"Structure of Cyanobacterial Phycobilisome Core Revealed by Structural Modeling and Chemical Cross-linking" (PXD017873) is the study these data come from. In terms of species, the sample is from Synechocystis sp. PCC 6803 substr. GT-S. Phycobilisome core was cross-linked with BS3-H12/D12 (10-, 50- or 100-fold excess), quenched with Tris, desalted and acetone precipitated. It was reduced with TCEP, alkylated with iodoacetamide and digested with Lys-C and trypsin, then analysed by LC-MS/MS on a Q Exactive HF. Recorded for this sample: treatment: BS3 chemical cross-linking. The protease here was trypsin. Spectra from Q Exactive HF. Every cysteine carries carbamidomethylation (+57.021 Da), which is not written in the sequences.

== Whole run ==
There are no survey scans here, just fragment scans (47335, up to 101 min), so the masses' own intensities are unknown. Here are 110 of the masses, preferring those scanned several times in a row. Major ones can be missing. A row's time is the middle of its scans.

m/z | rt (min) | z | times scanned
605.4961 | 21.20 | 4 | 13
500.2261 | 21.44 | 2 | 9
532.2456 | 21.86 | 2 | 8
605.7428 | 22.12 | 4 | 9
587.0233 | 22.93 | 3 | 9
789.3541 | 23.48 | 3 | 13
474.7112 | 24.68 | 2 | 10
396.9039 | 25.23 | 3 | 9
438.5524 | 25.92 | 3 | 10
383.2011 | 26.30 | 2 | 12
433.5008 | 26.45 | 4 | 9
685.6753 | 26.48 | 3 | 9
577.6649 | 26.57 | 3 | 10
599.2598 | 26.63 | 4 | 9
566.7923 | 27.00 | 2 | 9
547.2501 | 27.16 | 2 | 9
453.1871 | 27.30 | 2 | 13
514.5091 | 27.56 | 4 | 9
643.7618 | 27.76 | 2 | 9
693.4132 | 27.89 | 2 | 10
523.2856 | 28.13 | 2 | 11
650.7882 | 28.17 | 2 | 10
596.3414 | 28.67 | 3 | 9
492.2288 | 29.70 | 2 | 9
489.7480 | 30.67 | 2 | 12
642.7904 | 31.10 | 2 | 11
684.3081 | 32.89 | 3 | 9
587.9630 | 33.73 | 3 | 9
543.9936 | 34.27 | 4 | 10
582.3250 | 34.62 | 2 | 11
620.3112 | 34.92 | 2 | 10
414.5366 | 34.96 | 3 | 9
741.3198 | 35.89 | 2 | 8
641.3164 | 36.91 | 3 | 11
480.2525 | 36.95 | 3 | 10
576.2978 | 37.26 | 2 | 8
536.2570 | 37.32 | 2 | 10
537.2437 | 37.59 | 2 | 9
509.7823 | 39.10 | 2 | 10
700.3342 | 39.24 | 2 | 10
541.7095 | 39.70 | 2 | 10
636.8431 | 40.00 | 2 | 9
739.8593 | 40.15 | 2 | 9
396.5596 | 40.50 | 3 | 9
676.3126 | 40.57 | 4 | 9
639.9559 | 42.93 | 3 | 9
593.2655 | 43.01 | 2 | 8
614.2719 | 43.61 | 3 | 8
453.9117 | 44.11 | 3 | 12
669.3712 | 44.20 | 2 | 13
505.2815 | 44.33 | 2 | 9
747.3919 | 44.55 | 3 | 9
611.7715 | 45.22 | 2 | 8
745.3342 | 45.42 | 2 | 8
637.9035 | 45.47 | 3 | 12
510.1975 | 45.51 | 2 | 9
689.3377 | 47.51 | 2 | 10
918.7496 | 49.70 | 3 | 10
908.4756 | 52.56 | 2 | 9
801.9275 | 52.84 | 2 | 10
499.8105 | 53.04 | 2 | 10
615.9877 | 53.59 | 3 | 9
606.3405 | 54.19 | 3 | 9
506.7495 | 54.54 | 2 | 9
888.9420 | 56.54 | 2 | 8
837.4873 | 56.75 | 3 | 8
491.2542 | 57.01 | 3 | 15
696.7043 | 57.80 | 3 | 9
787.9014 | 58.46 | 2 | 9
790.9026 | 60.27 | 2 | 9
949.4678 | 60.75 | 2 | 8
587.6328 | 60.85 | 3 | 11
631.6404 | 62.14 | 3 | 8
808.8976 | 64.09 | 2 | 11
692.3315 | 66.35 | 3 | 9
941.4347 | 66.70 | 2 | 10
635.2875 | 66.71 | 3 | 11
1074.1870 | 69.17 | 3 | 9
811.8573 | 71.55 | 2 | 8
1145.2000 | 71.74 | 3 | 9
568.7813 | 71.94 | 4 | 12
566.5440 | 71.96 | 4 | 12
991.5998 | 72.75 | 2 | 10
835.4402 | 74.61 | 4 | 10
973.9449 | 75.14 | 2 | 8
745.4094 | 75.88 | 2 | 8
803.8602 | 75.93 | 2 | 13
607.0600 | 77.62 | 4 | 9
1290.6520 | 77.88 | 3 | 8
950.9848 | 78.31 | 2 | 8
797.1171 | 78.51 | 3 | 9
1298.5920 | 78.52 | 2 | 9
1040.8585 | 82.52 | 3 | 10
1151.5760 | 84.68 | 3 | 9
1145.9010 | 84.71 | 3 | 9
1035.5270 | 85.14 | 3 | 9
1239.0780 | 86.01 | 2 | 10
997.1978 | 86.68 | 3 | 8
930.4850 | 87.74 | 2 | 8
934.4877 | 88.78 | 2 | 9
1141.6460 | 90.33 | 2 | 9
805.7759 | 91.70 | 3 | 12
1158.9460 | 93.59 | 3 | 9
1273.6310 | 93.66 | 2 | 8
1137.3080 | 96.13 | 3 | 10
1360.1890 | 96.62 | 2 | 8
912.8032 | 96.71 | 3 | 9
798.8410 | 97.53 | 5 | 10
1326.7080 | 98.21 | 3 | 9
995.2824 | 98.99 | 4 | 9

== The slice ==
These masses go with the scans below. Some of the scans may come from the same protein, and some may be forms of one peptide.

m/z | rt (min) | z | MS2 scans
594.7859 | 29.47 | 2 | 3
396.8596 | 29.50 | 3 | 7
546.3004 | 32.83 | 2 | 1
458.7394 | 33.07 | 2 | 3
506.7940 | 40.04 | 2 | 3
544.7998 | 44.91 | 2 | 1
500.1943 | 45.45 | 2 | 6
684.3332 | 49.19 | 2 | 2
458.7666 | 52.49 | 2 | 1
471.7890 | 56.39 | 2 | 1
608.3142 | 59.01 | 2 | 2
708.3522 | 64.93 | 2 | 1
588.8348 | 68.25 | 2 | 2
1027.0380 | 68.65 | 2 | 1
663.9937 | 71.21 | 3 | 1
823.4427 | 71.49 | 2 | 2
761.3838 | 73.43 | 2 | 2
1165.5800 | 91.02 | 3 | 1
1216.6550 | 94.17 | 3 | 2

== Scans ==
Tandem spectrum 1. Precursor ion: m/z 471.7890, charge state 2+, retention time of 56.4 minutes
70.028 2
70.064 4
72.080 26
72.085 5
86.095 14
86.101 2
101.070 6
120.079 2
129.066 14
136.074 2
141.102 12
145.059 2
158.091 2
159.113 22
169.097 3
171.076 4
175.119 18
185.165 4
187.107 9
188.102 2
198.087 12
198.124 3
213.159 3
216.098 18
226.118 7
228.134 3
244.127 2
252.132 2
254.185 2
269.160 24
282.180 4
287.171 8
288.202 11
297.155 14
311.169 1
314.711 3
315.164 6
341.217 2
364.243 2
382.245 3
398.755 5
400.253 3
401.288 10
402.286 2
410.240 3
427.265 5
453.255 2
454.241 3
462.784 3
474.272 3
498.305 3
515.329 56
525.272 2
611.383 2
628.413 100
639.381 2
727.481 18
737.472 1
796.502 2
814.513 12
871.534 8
Matched peaks:
ion	m/z
imm(L/I)	86.095
y1-NH3	158.091
y1	175.119
b2	228.134
y2	288.202
LSN-H2O internal	297.155
LSN internal	315.164
b3	341.217
y3	401.288
b4-H2O	410.240
p-H2O++	462.784
y4-NH3	498.305
y4	515.329
Best hit: NILSNLIR
Match confidence: confident
Protein: Virulence associated protein C (vapC, Q55189)

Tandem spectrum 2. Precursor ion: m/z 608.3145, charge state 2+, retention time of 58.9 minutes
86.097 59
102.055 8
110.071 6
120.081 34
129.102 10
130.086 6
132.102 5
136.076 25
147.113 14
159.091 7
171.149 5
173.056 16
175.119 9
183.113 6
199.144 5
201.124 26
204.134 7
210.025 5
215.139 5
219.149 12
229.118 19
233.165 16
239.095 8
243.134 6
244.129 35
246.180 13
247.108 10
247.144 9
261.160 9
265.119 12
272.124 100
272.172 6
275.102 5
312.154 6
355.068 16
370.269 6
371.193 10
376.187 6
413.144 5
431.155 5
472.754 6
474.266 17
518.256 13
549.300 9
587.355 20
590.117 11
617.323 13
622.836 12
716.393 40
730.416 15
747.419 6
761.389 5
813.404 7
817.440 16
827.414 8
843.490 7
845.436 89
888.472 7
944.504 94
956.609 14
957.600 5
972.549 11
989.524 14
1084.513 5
Matched peaks:
ion	m/z
imm(L/I)	86.097
imm(E)	102.055
y1	132.102
VV-CO internal	171.149
b2	173.056
VV internal	199.144
VE-CO internal	201.124
VE internal	229.118
y2-H2O	243.134
a3	244.129
b3	272.124
b4	371.193
y8++	472.754
y4	474.266
y5	587.355
y6	716.393
y7	845.436
y8	944.504
Best hit: DGVVEEIRGEL
Match confidence: confident
Protein: Slr1600 protein (slr1600, P72985)

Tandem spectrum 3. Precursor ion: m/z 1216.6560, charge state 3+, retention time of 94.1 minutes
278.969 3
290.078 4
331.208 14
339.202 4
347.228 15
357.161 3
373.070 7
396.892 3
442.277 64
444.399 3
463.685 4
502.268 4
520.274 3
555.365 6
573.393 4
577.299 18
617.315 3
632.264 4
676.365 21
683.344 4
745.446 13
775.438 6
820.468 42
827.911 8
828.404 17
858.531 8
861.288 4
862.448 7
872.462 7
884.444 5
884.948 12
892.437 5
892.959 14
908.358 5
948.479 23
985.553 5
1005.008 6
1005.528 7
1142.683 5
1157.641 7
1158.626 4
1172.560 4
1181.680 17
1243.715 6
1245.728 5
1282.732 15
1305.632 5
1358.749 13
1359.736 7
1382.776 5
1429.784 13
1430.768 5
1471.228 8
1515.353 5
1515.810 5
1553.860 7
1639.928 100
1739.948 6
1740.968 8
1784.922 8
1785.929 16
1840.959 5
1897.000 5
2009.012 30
Matched peaks:
ion	m/z
AGLP internal	339.202
y3	347.228
y5	573.393
y7	745.446
y16++	820.468
b14++	827.911
y8	858.531
b15++	884.444
b17++	948.479
b18++	1005.008
y11	1142.683
y12	1243.715
y13	1358.749
y14	1429.784
y16	1639.928
b18	2009.012
Best hit: IQFCAPNQRPIEAELAGLPLADTGQVLGDLISLK
Match confidence: fairly confident
Protein: Putative OxPP cycle protein OpcA (opcA, P73720)

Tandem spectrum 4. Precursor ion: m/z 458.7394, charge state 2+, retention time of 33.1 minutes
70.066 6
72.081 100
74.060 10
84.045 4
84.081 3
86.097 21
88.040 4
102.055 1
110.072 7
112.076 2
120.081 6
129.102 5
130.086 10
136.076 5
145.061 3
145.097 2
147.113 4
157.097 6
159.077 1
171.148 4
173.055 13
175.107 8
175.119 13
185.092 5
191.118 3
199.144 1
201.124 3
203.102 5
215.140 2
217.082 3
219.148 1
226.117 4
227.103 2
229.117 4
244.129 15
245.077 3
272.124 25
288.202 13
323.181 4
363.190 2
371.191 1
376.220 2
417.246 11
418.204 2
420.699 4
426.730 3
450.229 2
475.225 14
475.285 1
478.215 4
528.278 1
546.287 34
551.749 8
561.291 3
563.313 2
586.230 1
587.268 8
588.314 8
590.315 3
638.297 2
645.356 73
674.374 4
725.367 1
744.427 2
Against scan 2, the neutral mass is about 299.15 Da lighter. Shared peaks include that scan's b2, b3 and b4. Shifted by that mass: scan 2's y4 to 175.119 (y1 here), y5 to 288.202 (y2 here), y6 to 417.246 (y3 here), y7 to 546.287 (y4 here), y8 to 645.356 (y5 here).
Matched peaks:
ion	m/z
imm(V)	72.081
imm(E-H2O)	84.045
imm(L/I)	86.097
a1	88.040
imm(E)	102.055
GV-CO internal	129.102
a2	145.061
GV internal	157.097
VV-CO internal	171.148
b2	173.055
y1	175.119
VV internal	199.144
VE-CO internal	201.124
VE internal	229.117
a3	244.129
b3	272.124
y2	288.202
y5++	323.181
b4	371.191
y3	417.246
p-NH3++	450.229
y4-H2O	528.278
y4	546.287
y5	645.356
y6	744.427
Best hit: DGVVEEIR
Match confidence: confident
Protein: Slr1600 protein (slr1600, P72985)

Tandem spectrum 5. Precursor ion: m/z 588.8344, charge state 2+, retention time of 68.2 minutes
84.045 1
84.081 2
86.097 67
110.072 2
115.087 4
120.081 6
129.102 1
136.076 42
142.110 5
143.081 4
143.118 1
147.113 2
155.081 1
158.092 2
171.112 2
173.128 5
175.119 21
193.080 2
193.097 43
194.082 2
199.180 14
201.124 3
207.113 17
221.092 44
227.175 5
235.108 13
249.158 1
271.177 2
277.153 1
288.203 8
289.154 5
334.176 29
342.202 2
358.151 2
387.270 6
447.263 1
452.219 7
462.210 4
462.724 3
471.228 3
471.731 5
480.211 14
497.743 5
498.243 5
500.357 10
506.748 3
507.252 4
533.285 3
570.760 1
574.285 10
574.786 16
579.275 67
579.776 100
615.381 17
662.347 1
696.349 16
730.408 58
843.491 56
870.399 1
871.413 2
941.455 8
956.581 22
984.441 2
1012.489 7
Matched peaks:
ion	m/z
imm(L/I)	86.097
imm(Y)	136.076
y1-NH3	158.092
y1	175.119
a2	193.097
LL-CO internal	199.180
b2	221.092
LL internal	227.175
YL-CO internal	249.158
y2-NH3	271.177
YL internal	277.153
y2	288.203
b3	334.176
LLD internal	342.202
y3	387.270
b4	447.263
y4	500.357
y5	615.381
y6	730.408
y7	843.491
y8	956.581
Best hit: GYLLDDIVLR
Match confidence: confident
Protein: Protein GrpE (grpE, Q59978)

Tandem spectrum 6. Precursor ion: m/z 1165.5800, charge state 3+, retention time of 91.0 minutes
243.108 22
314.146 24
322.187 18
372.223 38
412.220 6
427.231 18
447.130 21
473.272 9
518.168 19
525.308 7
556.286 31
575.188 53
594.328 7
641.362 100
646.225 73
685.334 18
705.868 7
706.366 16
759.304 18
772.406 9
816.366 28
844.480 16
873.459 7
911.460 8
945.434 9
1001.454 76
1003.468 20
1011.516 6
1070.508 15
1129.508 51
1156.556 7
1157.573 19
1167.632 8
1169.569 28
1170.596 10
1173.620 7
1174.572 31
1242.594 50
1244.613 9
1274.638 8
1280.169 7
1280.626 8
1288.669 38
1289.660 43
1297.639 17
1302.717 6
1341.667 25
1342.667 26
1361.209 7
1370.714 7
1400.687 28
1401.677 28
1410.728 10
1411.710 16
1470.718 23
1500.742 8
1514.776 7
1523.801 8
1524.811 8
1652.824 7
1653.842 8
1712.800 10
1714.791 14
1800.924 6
Matched peaks:
ion	m/z
b2	243.108
b3	314.146
y2	322.187
b4	427.231
y4	556.286
y5	685.334
y6	816.366
y8	1001.454
y9	1129.508
y10	1242.594
y11	1341.667
y11 13C	1342.667
y12	1470.718
y14	1712.800
Best hit: NQALQQM[Oxidation]QQVQLLELNQEVIQGQMESFFR selected as M+1
Match confidence: fairly confident
Protein: Slr1600 protein (slr1600, P72985)

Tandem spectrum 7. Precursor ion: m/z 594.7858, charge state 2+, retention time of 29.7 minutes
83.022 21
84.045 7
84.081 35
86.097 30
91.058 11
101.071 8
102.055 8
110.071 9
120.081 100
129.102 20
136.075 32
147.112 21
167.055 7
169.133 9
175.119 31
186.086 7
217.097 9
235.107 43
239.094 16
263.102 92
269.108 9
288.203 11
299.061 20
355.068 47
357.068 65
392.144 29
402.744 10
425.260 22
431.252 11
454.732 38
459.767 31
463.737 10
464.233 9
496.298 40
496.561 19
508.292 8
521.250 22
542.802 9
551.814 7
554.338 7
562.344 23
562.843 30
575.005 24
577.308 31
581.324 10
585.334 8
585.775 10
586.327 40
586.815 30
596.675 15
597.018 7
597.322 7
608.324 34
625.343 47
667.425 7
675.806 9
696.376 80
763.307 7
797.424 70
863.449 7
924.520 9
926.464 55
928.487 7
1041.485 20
Matched peaks:
ion	m/z
imm(E-H2O)	84.045
imm(L/I)	86.097
imm(E)	102.055
imm(H)	110.071
imm(F)	120.081
y1	175.119
a2	235.107
b2	263.102
y2	288.203
b3	392.144
y3	425.260
y8-H2O++	454.732
y8++	463.737
y4	496.298
y9++	521.250
p-H2O++	585.775
y5	625.343
y6	696.376
y7	797.424
y8	926.464
y9	1041.485
Best hit: FDETAEAHIR
Match confidence: confident
Protein: Large ribosomal subunit protein uL1 (rplA, P36236)

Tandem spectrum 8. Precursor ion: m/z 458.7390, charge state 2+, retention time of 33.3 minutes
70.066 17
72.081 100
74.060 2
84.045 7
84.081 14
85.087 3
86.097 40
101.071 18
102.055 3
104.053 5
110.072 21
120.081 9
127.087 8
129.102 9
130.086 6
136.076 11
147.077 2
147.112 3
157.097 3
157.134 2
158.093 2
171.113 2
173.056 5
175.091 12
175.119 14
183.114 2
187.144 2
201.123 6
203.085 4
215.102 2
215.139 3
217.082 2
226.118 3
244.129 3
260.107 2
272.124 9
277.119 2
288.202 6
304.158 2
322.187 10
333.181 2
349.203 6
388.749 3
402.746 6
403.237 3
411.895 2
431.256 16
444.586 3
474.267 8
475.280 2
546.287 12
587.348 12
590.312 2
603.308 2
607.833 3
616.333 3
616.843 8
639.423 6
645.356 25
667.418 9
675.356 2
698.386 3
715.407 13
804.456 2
Same precursor as scan 4 and at about the same time. Shared peaks include scan 4's b2, b3, y1, y2, y4 and y5.
Matched peaks:
ion	m/z
imm(V)	72.081
imm(E-H2O)	84.045
imm(L/I)	86.097
imm(E)	102.055
GV-CO internal	129.102
GV internal	157.097
y1-NH3	158.093
b2	173.056
y1	175.119
a3	244.129
b3	272.124
y2	288.202
y4	546.287
y5	645.356
Best hit: DGVVEEIR
Match confidence: fairly confident
Protein: Slr1600 protein (slr1600, P72985)

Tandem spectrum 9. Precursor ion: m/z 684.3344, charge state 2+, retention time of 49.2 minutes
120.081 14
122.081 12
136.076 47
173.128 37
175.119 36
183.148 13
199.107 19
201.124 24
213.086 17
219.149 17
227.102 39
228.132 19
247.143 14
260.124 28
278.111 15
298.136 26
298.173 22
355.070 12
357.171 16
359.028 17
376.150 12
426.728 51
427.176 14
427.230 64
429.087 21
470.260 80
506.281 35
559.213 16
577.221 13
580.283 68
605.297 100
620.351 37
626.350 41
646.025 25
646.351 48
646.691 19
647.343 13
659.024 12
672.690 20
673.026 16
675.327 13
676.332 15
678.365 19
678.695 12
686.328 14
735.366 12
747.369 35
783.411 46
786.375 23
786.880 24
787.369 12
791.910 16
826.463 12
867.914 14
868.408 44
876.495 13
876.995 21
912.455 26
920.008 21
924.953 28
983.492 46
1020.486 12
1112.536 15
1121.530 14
Matched peaks:
ion	m/z
imm(F)	120.081
imm(Y)	136.076
y1	175.119
a3	228.132
y10++	605.297
y5	620.351
p-H2O++	675.327
y6	783.411
y7	912.455
y8	983.492
y9	1112.536
Best hit: ASPEAEYGLFQR
Match confidence: confident
Protein: Putative OxPP cycle protein OpcA (opcA, P73720)

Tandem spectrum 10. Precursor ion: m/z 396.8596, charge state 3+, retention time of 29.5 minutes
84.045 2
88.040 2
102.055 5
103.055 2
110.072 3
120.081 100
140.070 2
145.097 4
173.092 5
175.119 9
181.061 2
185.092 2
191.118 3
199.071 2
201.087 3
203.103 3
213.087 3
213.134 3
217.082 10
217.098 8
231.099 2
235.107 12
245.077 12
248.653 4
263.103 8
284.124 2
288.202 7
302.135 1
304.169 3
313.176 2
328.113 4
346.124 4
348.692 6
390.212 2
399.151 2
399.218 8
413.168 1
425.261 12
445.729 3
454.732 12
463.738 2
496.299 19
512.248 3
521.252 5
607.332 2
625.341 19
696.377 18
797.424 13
The same neutral mass as scan 7, at another charge and at about the same time. Recurring here: that scan's y2, y3, y4, y5, y6, y7, y8++ and y9++.
Matched peaks:
ion	m/z
imm(E-H2O)	84.045
imm(D)	88.040
imm(E)	102.055
imm(H)	110.072
imm(F)	120.081
TA-CO internal	145.097
TA internal	173.092
y1	175.119
AE internal	201.087
ET-CO internal	203.103
ET-H2O internal	213.087
y3++	213.134
DE-CO internal	217.082
ET internal	231.099
a2	235.107
DE internal	245.077
y4++	248.653
b2	263.103
ETA-H2O internal	284.124
y2	288.202
ETA internal	302.135
y5-H2O++	304.169
y5++	313.176
DET-H2O internal	328.113
DET internal	346.124
y6++	348.692
y7-H2O++	390.212
y7++	399.218
y3	425.261
y8-H2O++	454.732
y8++	463.738
y4	496.299
y9-H2O++	512.248
y9++	521.252
y5-H2O	607.332
y5	625.341
y6	696.377
y7	797.424
Best hit: FDETAEAHIR
Match confidence: confident
Protein: Large ribosomal subunit protein uL1 (rplA, P36236)

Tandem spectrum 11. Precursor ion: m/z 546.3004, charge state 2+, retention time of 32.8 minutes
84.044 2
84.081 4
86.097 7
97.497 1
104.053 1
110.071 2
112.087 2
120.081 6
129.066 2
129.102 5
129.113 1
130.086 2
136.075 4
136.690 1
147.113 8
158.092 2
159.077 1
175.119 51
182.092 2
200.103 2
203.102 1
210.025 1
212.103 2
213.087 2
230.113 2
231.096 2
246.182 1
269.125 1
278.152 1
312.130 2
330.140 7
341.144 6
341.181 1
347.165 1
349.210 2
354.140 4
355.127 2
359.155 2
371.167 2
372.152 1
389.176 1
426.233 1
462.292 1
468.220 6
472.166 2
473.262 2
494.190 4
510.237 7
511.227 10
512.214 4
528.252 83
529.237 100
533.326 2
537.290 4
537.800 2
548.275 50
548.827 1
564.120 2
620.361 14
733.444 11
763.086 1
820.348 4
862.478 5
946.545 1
Matched peaks:
ion	m/z
imm(E-H2O)	84.044
imm(K-NH3)	84.081
imm(L/I)	86.097
b2	129.066
y1-H2O	129.102
y1-NH3	130.086
y1	147.113
b3-H2O	212.103
b3	230.113
b4-H2O	341.144
y3	349.210
b4	359.155
y4	462.292
y9-H2O++	473.262
y5	533.326
p-H2O++	537.290
y6	620.361
y7	733.444
Best hit: AGTEISAITTK
Match confidence: confident
Protein: Cyanate hydratase (cynS, Q55367)

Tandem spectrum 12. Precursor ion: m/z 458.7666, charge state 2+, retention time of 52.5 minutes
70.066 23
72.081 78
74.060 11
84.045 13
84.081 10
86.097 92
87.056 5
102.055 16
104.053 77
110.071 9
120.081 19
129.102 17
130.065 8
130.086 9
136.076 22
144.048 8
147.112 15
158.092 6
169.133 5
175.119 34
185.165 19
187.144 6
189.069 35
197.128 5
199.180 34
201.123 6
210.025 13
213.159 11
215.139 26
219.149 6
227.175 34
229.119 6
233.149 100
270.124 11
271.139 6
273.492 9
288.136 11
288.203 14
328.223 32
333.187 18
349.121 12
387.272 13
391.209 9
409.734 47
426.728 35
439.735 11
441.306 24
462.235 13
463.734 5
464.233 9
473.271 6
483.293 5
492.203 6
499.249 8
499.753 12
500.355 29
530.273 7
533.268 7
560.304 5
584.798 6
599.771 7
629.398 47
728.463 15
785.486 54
Matched peaks:
ion	m/z
imm(V)	72.081
imm(E-H2O)	84.045
imm(L/I)	86.097
imm(E)	102.055
imm(M)	104.053
y1-NH3	158.092
y1	175.119
LV-CO internal	185.165
b2	189.069
VE-CO internal	201.123
LV internal	213.159
VE internal	229.119
b3-H2O	270.124
b3	288.136
y2	288.203
y3	387.272
y4	500.355
y5	629.398
y6	728.463
y7	785.486
Best hit: MGVELVLR
Match confidence: confident
Protein: Slr1600 protein (slr1600, P72985)

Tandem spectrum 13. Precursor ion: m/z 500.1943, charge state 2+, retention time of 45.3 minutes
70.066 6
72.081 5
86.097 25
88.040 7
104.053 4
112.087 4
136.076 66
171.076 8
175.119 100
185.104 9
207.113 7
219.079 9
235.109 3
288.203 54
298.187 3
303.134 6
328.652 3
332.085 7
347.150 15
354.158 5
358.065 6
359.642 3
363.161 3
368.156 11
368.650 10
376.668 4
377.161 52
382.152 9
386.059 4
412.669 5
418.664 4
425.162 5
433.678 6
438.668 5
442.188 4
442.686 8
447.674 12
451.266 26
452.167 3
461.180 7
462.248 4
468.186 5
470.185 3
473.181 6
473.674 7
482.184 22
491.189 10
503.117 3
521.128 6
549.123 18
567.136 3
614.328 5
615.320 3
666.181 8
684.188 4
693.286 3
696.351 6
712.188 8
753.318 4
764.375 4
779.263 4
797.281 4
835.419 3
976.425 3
Matched peaks: nothing assigned
Best hit: not identified

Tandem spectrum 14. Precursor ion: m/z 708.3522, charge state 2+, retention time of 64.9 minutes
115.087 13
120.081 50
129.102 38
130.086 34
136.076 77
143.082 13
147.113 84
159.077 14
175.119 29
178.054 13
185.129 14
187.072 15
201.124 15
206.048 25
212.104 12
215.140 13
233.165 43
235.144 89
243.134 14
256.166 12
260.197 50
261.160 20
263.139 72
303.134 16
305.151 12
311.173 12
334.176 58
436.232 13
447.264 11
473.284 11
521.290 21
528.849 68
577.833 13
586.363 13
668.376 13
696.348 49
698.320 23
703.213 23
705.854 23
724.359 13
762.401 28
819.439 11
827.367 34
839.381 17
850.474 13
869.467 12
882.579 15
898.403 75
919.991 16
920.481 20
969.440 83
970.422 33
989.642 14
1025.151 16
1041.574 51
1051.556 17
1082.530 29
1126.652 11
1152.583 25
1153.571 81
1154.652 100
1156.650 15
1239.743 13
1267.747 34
Matched peaks:
ion	m/z
imm(F)	120.081
imm(Y)	136.076
y1	175.119
a2	235.144
ALA internal	256.166
b2	263.139
b3	334.176
y3	436.232
b4	447.264
y5	698.320
y6	827.367
y7	898.403
y8	969.440
y9	1082.530
y10	1153.571
Best hit: YVALAAEFDNFR
Match confidence: confident
Protein: Protein GrpE (grpE, Q59978)

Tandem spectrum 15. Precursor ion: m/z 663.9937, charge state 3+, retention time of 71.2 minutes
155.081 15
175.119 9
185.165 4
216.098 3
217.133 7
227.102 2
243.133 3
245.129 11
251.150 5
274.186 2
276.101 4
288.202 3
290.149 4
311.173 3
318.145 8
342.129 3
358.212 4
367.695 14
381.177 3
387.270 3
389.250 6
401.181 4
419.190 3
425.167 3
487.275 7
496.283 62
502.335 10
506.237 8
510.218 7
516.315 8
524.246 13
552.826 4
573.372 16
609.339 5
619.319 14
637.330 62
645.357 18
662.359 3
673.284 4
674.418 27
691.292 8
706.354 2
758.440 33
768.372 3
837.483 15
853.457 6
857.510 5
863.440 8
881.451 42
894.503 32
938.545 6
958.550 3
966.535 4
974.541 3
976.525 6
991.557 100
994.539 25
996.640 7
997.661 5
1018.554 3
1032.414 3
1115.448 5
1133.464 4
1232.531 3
Matched peaks:
ion	m/z
y1	175.119
b2	227.102
y2	274.186
b4-H2O	381.177
y3	387.270
b5-H2O	510.218
y4	516.315
y5	645.357
b6-H2O	673.284
b6	691.292
y6	758.440
y7	857.510
y8	958.550
b9	1032.414
b10-H2O	1115.448
b10	1133.464
b11	1232.531
Best hit: EPTAEYPEDTVIEELVR
Match confidence: confident
Protein: Protein GrpE (grpE, Q59978)

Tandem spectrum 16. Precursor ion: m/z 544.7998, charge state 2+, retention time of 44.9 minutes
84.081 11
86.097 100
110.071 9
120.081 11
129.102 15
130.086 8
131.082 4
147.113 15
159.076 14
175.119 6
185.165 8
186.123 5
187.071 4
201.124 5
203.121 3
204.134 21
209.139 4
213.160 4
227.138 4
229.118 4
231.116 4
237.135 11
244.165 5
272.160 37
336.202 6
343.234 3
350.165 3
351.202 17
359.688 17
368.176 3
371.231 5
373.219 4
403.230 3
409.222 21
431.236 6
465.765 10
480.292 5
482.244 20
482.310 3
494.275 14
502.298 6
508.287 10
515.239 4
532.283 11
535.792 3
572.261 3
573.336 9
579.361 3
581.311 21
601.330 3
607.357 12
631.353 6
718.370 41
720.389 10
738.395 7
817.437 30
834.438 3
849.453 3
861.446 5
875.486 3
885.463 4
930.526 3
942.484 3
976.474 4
Matched peaks:
ion	m/z
imm(K-NH3)	84.081
imm(L/I)	86.097
imm(H)	110.071
imm(F)	120.081
y1-H2O	129.102
y1-NH3	130.086
a2	131.082
y1	147.113
b2	159.076
IV-CO internal	185.165
y2-H2O	186.123
VM-CO internal	203.121
y2	204.134
VH-CO internal	209.139
IV internal	213.160
VM internal	231.116
VH internal	237.135
a3	244.165
b3	272.160
VHV internal	336.202
a4	343.234
y3	351.202
y6++	359.688
HVM internal	368.176
b4	371.231
y7++	409.222
y8++	465.765
a5	480.292
y4	482.244
y9++	494.275
b5	508.287
HVMF internal	515.239
p-H2O++	535.792
a6	579.361
y5	581.311
b6	607.357
y6	718.370
b7-H2O	720.389
b7	738.395
y7	817.437
b8	885.463
y8	930.526
b9	942.484
Best hit: TGIVHVMFGK
Match confidence: confident
Protein: Large ribosomal subunit protein uL1 (rplA, P36236)

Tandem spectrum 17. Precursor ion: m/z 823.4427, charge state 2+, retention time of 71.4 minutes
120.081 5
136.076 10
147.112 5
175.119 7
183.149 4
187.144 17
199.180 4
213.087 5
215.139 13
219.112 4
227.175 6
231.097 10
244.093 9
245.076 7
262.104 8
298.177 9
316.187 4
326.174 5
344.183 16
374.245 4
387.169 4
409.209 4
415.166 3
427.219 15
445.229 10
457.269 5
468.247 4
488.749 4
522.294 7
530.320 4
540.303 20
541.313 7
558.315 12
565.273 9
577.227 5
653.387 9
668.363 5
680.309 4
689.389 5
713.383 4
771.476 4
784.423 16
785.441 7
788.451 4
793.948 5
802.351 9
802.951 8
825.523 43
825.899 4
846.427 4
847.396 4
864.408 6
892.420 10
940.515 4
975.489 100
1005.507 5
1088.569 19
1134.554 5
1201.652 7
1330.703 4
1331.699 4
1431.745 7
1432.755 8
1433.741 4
Matched peaks:
ion	m/z
imm(F)	120.081
y1	175.119
a2	187.144
LL-CO internal	199.180
TE-H2O internal	213.087
b2	215.139
LL internal	227.175
TE internal	231.097
b3-H2O	298.177
b3	316.187
ITE internal	344.183
b4-H2O	427.219
b4	445.229
ITEL internal	457.269
a5	530.320
b5-H2O	540.303
b5	558.315
y4	565.273
b6-H2O	653.387
y8	975.489
y9	1088.569
y10	1201.652
y11	1330.703
y11 13C	1331.699
y12	1431.745
y12 13C	1432.755
Best hit: TITELLPVVDNFER
Match confidence: confident
Protein: Protein GrpE (grpE, Q59978)

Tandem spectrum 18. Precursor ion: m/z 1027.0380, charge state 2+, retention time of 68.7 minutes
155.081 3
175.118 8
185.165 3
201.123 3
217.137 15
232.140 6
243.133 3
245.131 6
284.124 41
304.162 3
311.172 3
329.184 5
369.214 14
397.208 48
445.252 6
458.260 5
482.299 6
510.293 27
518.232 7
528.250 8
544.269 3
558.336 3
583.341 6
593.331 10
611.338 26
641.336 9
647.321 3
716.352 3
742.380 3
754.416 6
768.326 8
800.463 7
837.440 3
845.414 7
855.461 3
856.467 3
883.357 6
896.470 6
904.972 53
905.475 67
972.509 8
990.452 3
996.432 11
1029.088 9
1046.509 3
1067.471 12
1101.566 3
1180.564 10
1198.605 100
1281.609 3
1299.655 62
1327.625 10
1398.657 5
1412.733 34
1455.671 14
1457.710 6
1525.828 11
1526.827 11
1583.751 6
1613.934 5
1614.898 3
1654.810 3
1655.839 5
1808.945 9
Matched peaks:
ion	m/z
PG internal	155.081
y1	175.118
a2	217.137
y2	232.140
EI internal	243.133
b2	245.131
PGE internal	284.124
IPGE internal	397.208
y4	445.252
PGEII internal	510.293
b5	528.250
y5	558.336
PGEIIT internal	611.338
b6	641.336
b7	754.416
y7	800.463
b8	855.461
b8 13C	856.467
y17++	904.972
y17++ 13C	905.475
y9	972.509
y11	1198.605
y12	1299.655
y13	1412.733
y14	1525.828
y14 13C	1526.827
y17	1808.945
Best hit: MIPGEIITPEGDIELNVGR
Match confidence: confident
Protein: Urease subunit beta (ureB, P74386)

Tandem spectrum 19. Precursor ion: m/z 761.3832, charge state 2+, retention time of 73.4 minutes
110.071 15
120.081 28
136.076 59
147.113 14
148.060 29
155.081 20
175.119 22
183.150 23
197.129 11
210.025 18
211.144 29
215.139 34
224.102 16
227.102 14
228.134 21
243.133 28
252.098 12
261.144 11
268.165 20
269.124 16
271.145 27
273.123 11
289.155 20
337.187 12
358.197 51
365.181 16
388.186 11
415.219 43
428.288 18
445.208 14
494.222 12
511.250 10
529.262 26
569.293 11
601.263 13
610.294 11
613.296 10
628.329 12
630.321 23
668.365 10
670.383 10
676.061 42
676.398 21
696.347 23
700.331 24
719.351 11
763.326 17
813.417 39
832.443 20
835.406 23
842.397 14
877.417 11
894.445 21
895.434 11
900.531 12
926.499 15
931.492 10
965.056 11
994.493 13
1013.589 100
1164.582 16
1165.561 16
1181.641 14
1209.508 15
Matched peaks:
ion	m/z
imm(F)	120.081
imm(Y)	136.076
y1	148.060
a2	215.139
b2	243.133
y2	261.144
GPL internal	268.165
NGP internal	269.124
y3	358.197
b3-H2O	388.186
y4	415.219
b4-H2O	445.208
y5-H2O	511.250
y5	529.262
y6	628.329
b8-NH3	877.417
b8	894.445
Best hit: EIYGFNGLVNGPLE
Match confidence: confident
Protein: Urease subunit beta (ureB, P74386)

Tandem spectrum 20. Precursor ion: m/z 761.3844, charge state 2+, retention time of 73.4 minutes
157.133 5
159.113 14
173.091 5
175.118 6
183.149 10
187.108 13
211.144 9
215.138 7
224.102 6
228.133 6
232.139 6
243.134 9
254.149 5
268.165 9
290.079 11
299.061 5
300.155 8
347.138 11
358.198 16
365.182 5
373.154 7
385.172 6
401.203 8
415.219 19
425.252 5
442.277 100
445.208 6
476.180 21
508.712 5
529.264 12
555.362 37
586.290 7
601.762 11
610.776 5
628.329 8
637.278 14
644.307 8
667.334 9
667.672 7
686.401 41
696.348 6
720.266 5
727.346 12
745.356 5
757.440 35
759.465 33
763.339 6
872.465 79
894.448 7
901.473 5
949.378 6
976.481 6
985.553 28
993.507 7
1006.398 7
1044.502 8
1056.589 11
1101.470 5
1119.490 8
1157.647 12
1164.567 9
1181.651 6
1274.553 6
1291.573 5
The same precursor as scan 19 and at about the same time. Shared peaks include scan 19's b2, b8, y3, y4, y5 and y6.
Matched peaks:
ion	m/z
a2	215.138
b2	243.134
y3	358.198
y4	415.219
b4-H2O	445.208
y5	529.264
y6	628.329
b7-H2O	763.339
b8	894.448
b9-NH3	976.481
b9	993.507
b11	1164.567
Best hit: EIYGFNGLVNGPLE
Match confidence: fairly confident
Protein: Urease subunit beta (ureB, P74386)

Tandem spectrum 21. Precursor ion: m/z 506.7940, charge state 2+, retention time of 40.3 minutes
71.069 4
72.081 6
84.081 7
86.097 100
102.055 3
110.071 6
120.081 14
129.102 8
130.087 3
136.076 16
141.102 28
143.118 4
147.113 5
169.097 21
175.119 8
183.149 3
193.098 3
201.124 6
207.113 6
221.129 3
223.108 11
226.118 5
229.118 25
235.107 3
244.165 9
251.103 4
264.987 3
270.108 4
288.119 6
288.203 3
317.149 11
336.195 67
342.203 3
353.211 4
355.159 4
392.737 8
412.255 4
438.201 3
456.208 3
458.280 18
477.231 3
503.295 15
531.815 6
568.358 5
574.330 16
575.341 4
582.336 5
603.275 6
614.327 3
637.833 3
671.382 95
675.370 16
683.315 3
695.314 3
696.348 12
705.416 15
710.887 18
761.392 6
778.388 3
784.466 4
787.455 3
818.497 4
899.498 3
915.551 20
Matched peaks:
ion	m/z
imm(V)	72.081
imm(L/I)	86.097
PA-CO internal	141.102
PA internal	169.097
y1	175.119
a2	201.124
PAG internal	226.118
b2	229.118
y7++	336.195
b3	342.203
y8++	392.737
y5	503.295
y6	574.330
y7	671.382
y8	784.466
y9	899.498
Best hit: LDIPAGTAVR
Match confidence: confident
Protein: Urease subunit beta (ureB, P74386)

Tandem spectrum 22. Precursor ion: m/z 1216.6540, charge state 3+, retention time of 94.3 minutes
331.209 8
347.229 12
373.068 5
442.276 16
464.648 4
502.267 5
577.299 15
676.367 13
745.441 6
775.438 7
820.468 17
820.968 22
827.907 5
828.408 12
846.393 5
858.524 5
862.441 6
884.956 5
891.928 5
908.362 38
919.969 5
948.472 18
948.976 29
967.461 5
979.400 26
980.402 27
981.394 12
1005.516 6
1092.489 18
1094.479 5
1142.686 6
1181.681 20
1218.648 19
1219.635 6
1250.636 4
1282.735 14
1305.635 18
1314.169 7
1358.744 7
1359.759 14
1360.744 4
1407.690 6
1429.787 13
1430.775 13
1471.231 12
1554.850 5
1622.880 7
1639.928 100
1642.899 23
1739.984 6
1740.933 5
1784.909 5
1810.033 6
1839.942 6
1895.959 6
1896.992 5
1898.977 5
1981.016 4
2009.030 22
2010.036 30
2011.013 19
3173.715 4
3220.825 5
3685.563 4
The same precursor as scan 3 and at about the same time. Recurring here: that scan's y3, y7, y8, y11, y13, y14, y16 and y16++.
Matched peaks:
ion	m/z
y3	347.229
y7	745.441
y16++	820.468
y16++ 13C	820.968
b14++	827.907
y8	858.524
b16++	919.969
b17++	948.472
b17++ 13C	948.976
y11	1142.686
y13	1358.744
y14	1429.787
y16-NH3	1622.880
y16	1639.928
y18	1810.033
b17	1895.959
b18	2009.030
b18 13C	2010.036
Best hit: IQFCAPNQRPIEAELAGLPLADTGQVLGDLISLK
Match confidence: fairly confident
Protein: Putative OxPP cycle protein OpcA (opcA, P73720)

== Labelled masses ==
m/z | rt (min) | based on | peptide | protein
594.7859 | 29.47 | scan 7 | FDETAEAHIR | rplA
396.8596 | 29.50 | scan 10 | FDETAEAHIR | rplA
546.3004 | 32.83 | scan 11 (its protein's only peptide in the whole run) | AGTEISAITTK | cynS (rests on one peptide)
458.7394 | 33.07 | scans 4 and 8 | DGVVEEIR | Slr1600 protein (P72985)
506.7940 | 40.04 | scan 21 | LDIPAGTAVR | ureB
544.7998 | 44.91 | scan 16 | TGIVHVMFGK | rplA
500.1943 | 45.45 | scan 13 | unknown | -
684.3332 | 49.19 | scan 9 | ASPEAEYGLFQR | opcA
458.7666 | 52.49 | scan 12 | MGVELVLR | Slr1600 protein (P72985)
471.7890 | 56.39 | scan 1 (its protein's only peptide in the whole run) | NILSNLIR | vapC (rests on one peptide)
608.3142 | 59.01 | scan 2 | DGVVEEIRGEL | Slr1600 protein (P72985)
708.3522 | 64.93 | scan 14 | YVALAAEFDNFR | grpE
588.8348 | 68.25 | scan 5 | GYLLDDIVLR | grpE
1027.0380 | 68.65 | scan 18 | MIPGEIITPEGDIELNVGR | ureB
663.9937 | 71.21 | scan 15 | EPTAEYPEDTVIEELVR | grpE
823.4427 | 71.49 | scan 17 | TITELLPVVDNFER | grpE
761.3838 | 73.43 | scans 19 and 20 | EIYGFNGLVNGPLE | ureB
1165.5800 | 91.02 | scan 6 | NQALQQM[Oxidation]QQVQLLELNQEVIQGQMESFFR selected as M+1 | Slr1600 protein (P72985)
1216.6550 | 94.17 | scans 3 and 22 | IQFCAPNQRPIEAELAGLPLADTGQVLGDLISLK | opcA

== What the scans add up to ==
- Scans 2, 4, 6, 8 and 12: 4 peptides of Slr1600 protein (slr1600, P72985). These scans cover residues 92-120 and 131-149 of its 149 residues.
- Scans 3, 9 and 22: 2 peptides of Putative OxPP cycle protein OpcA (opcA, P73720). These scans cover residues 240-251 and 362-395 of its 475 residues.
- Scans 5, 14, 15 and 17: 4 peptides of Protein GrpE (grpE, Q59978). These scans cover residues 100-111, 129-142 and 198-224 of its 249 residues.
- Scans 7, 10 and 16: 2 peptides of Large ribosomal subunit protein uL1 (rplA, P36236). These scans cover residues 39-48 and 169-178 of its 238 residues.
- Scans 18, 19, 20 and 21: 3 peptides of Urease subunit beta (ureB, P74386). These scans cover residues 4-22, 64-73 and 92-105 of its 105 residues.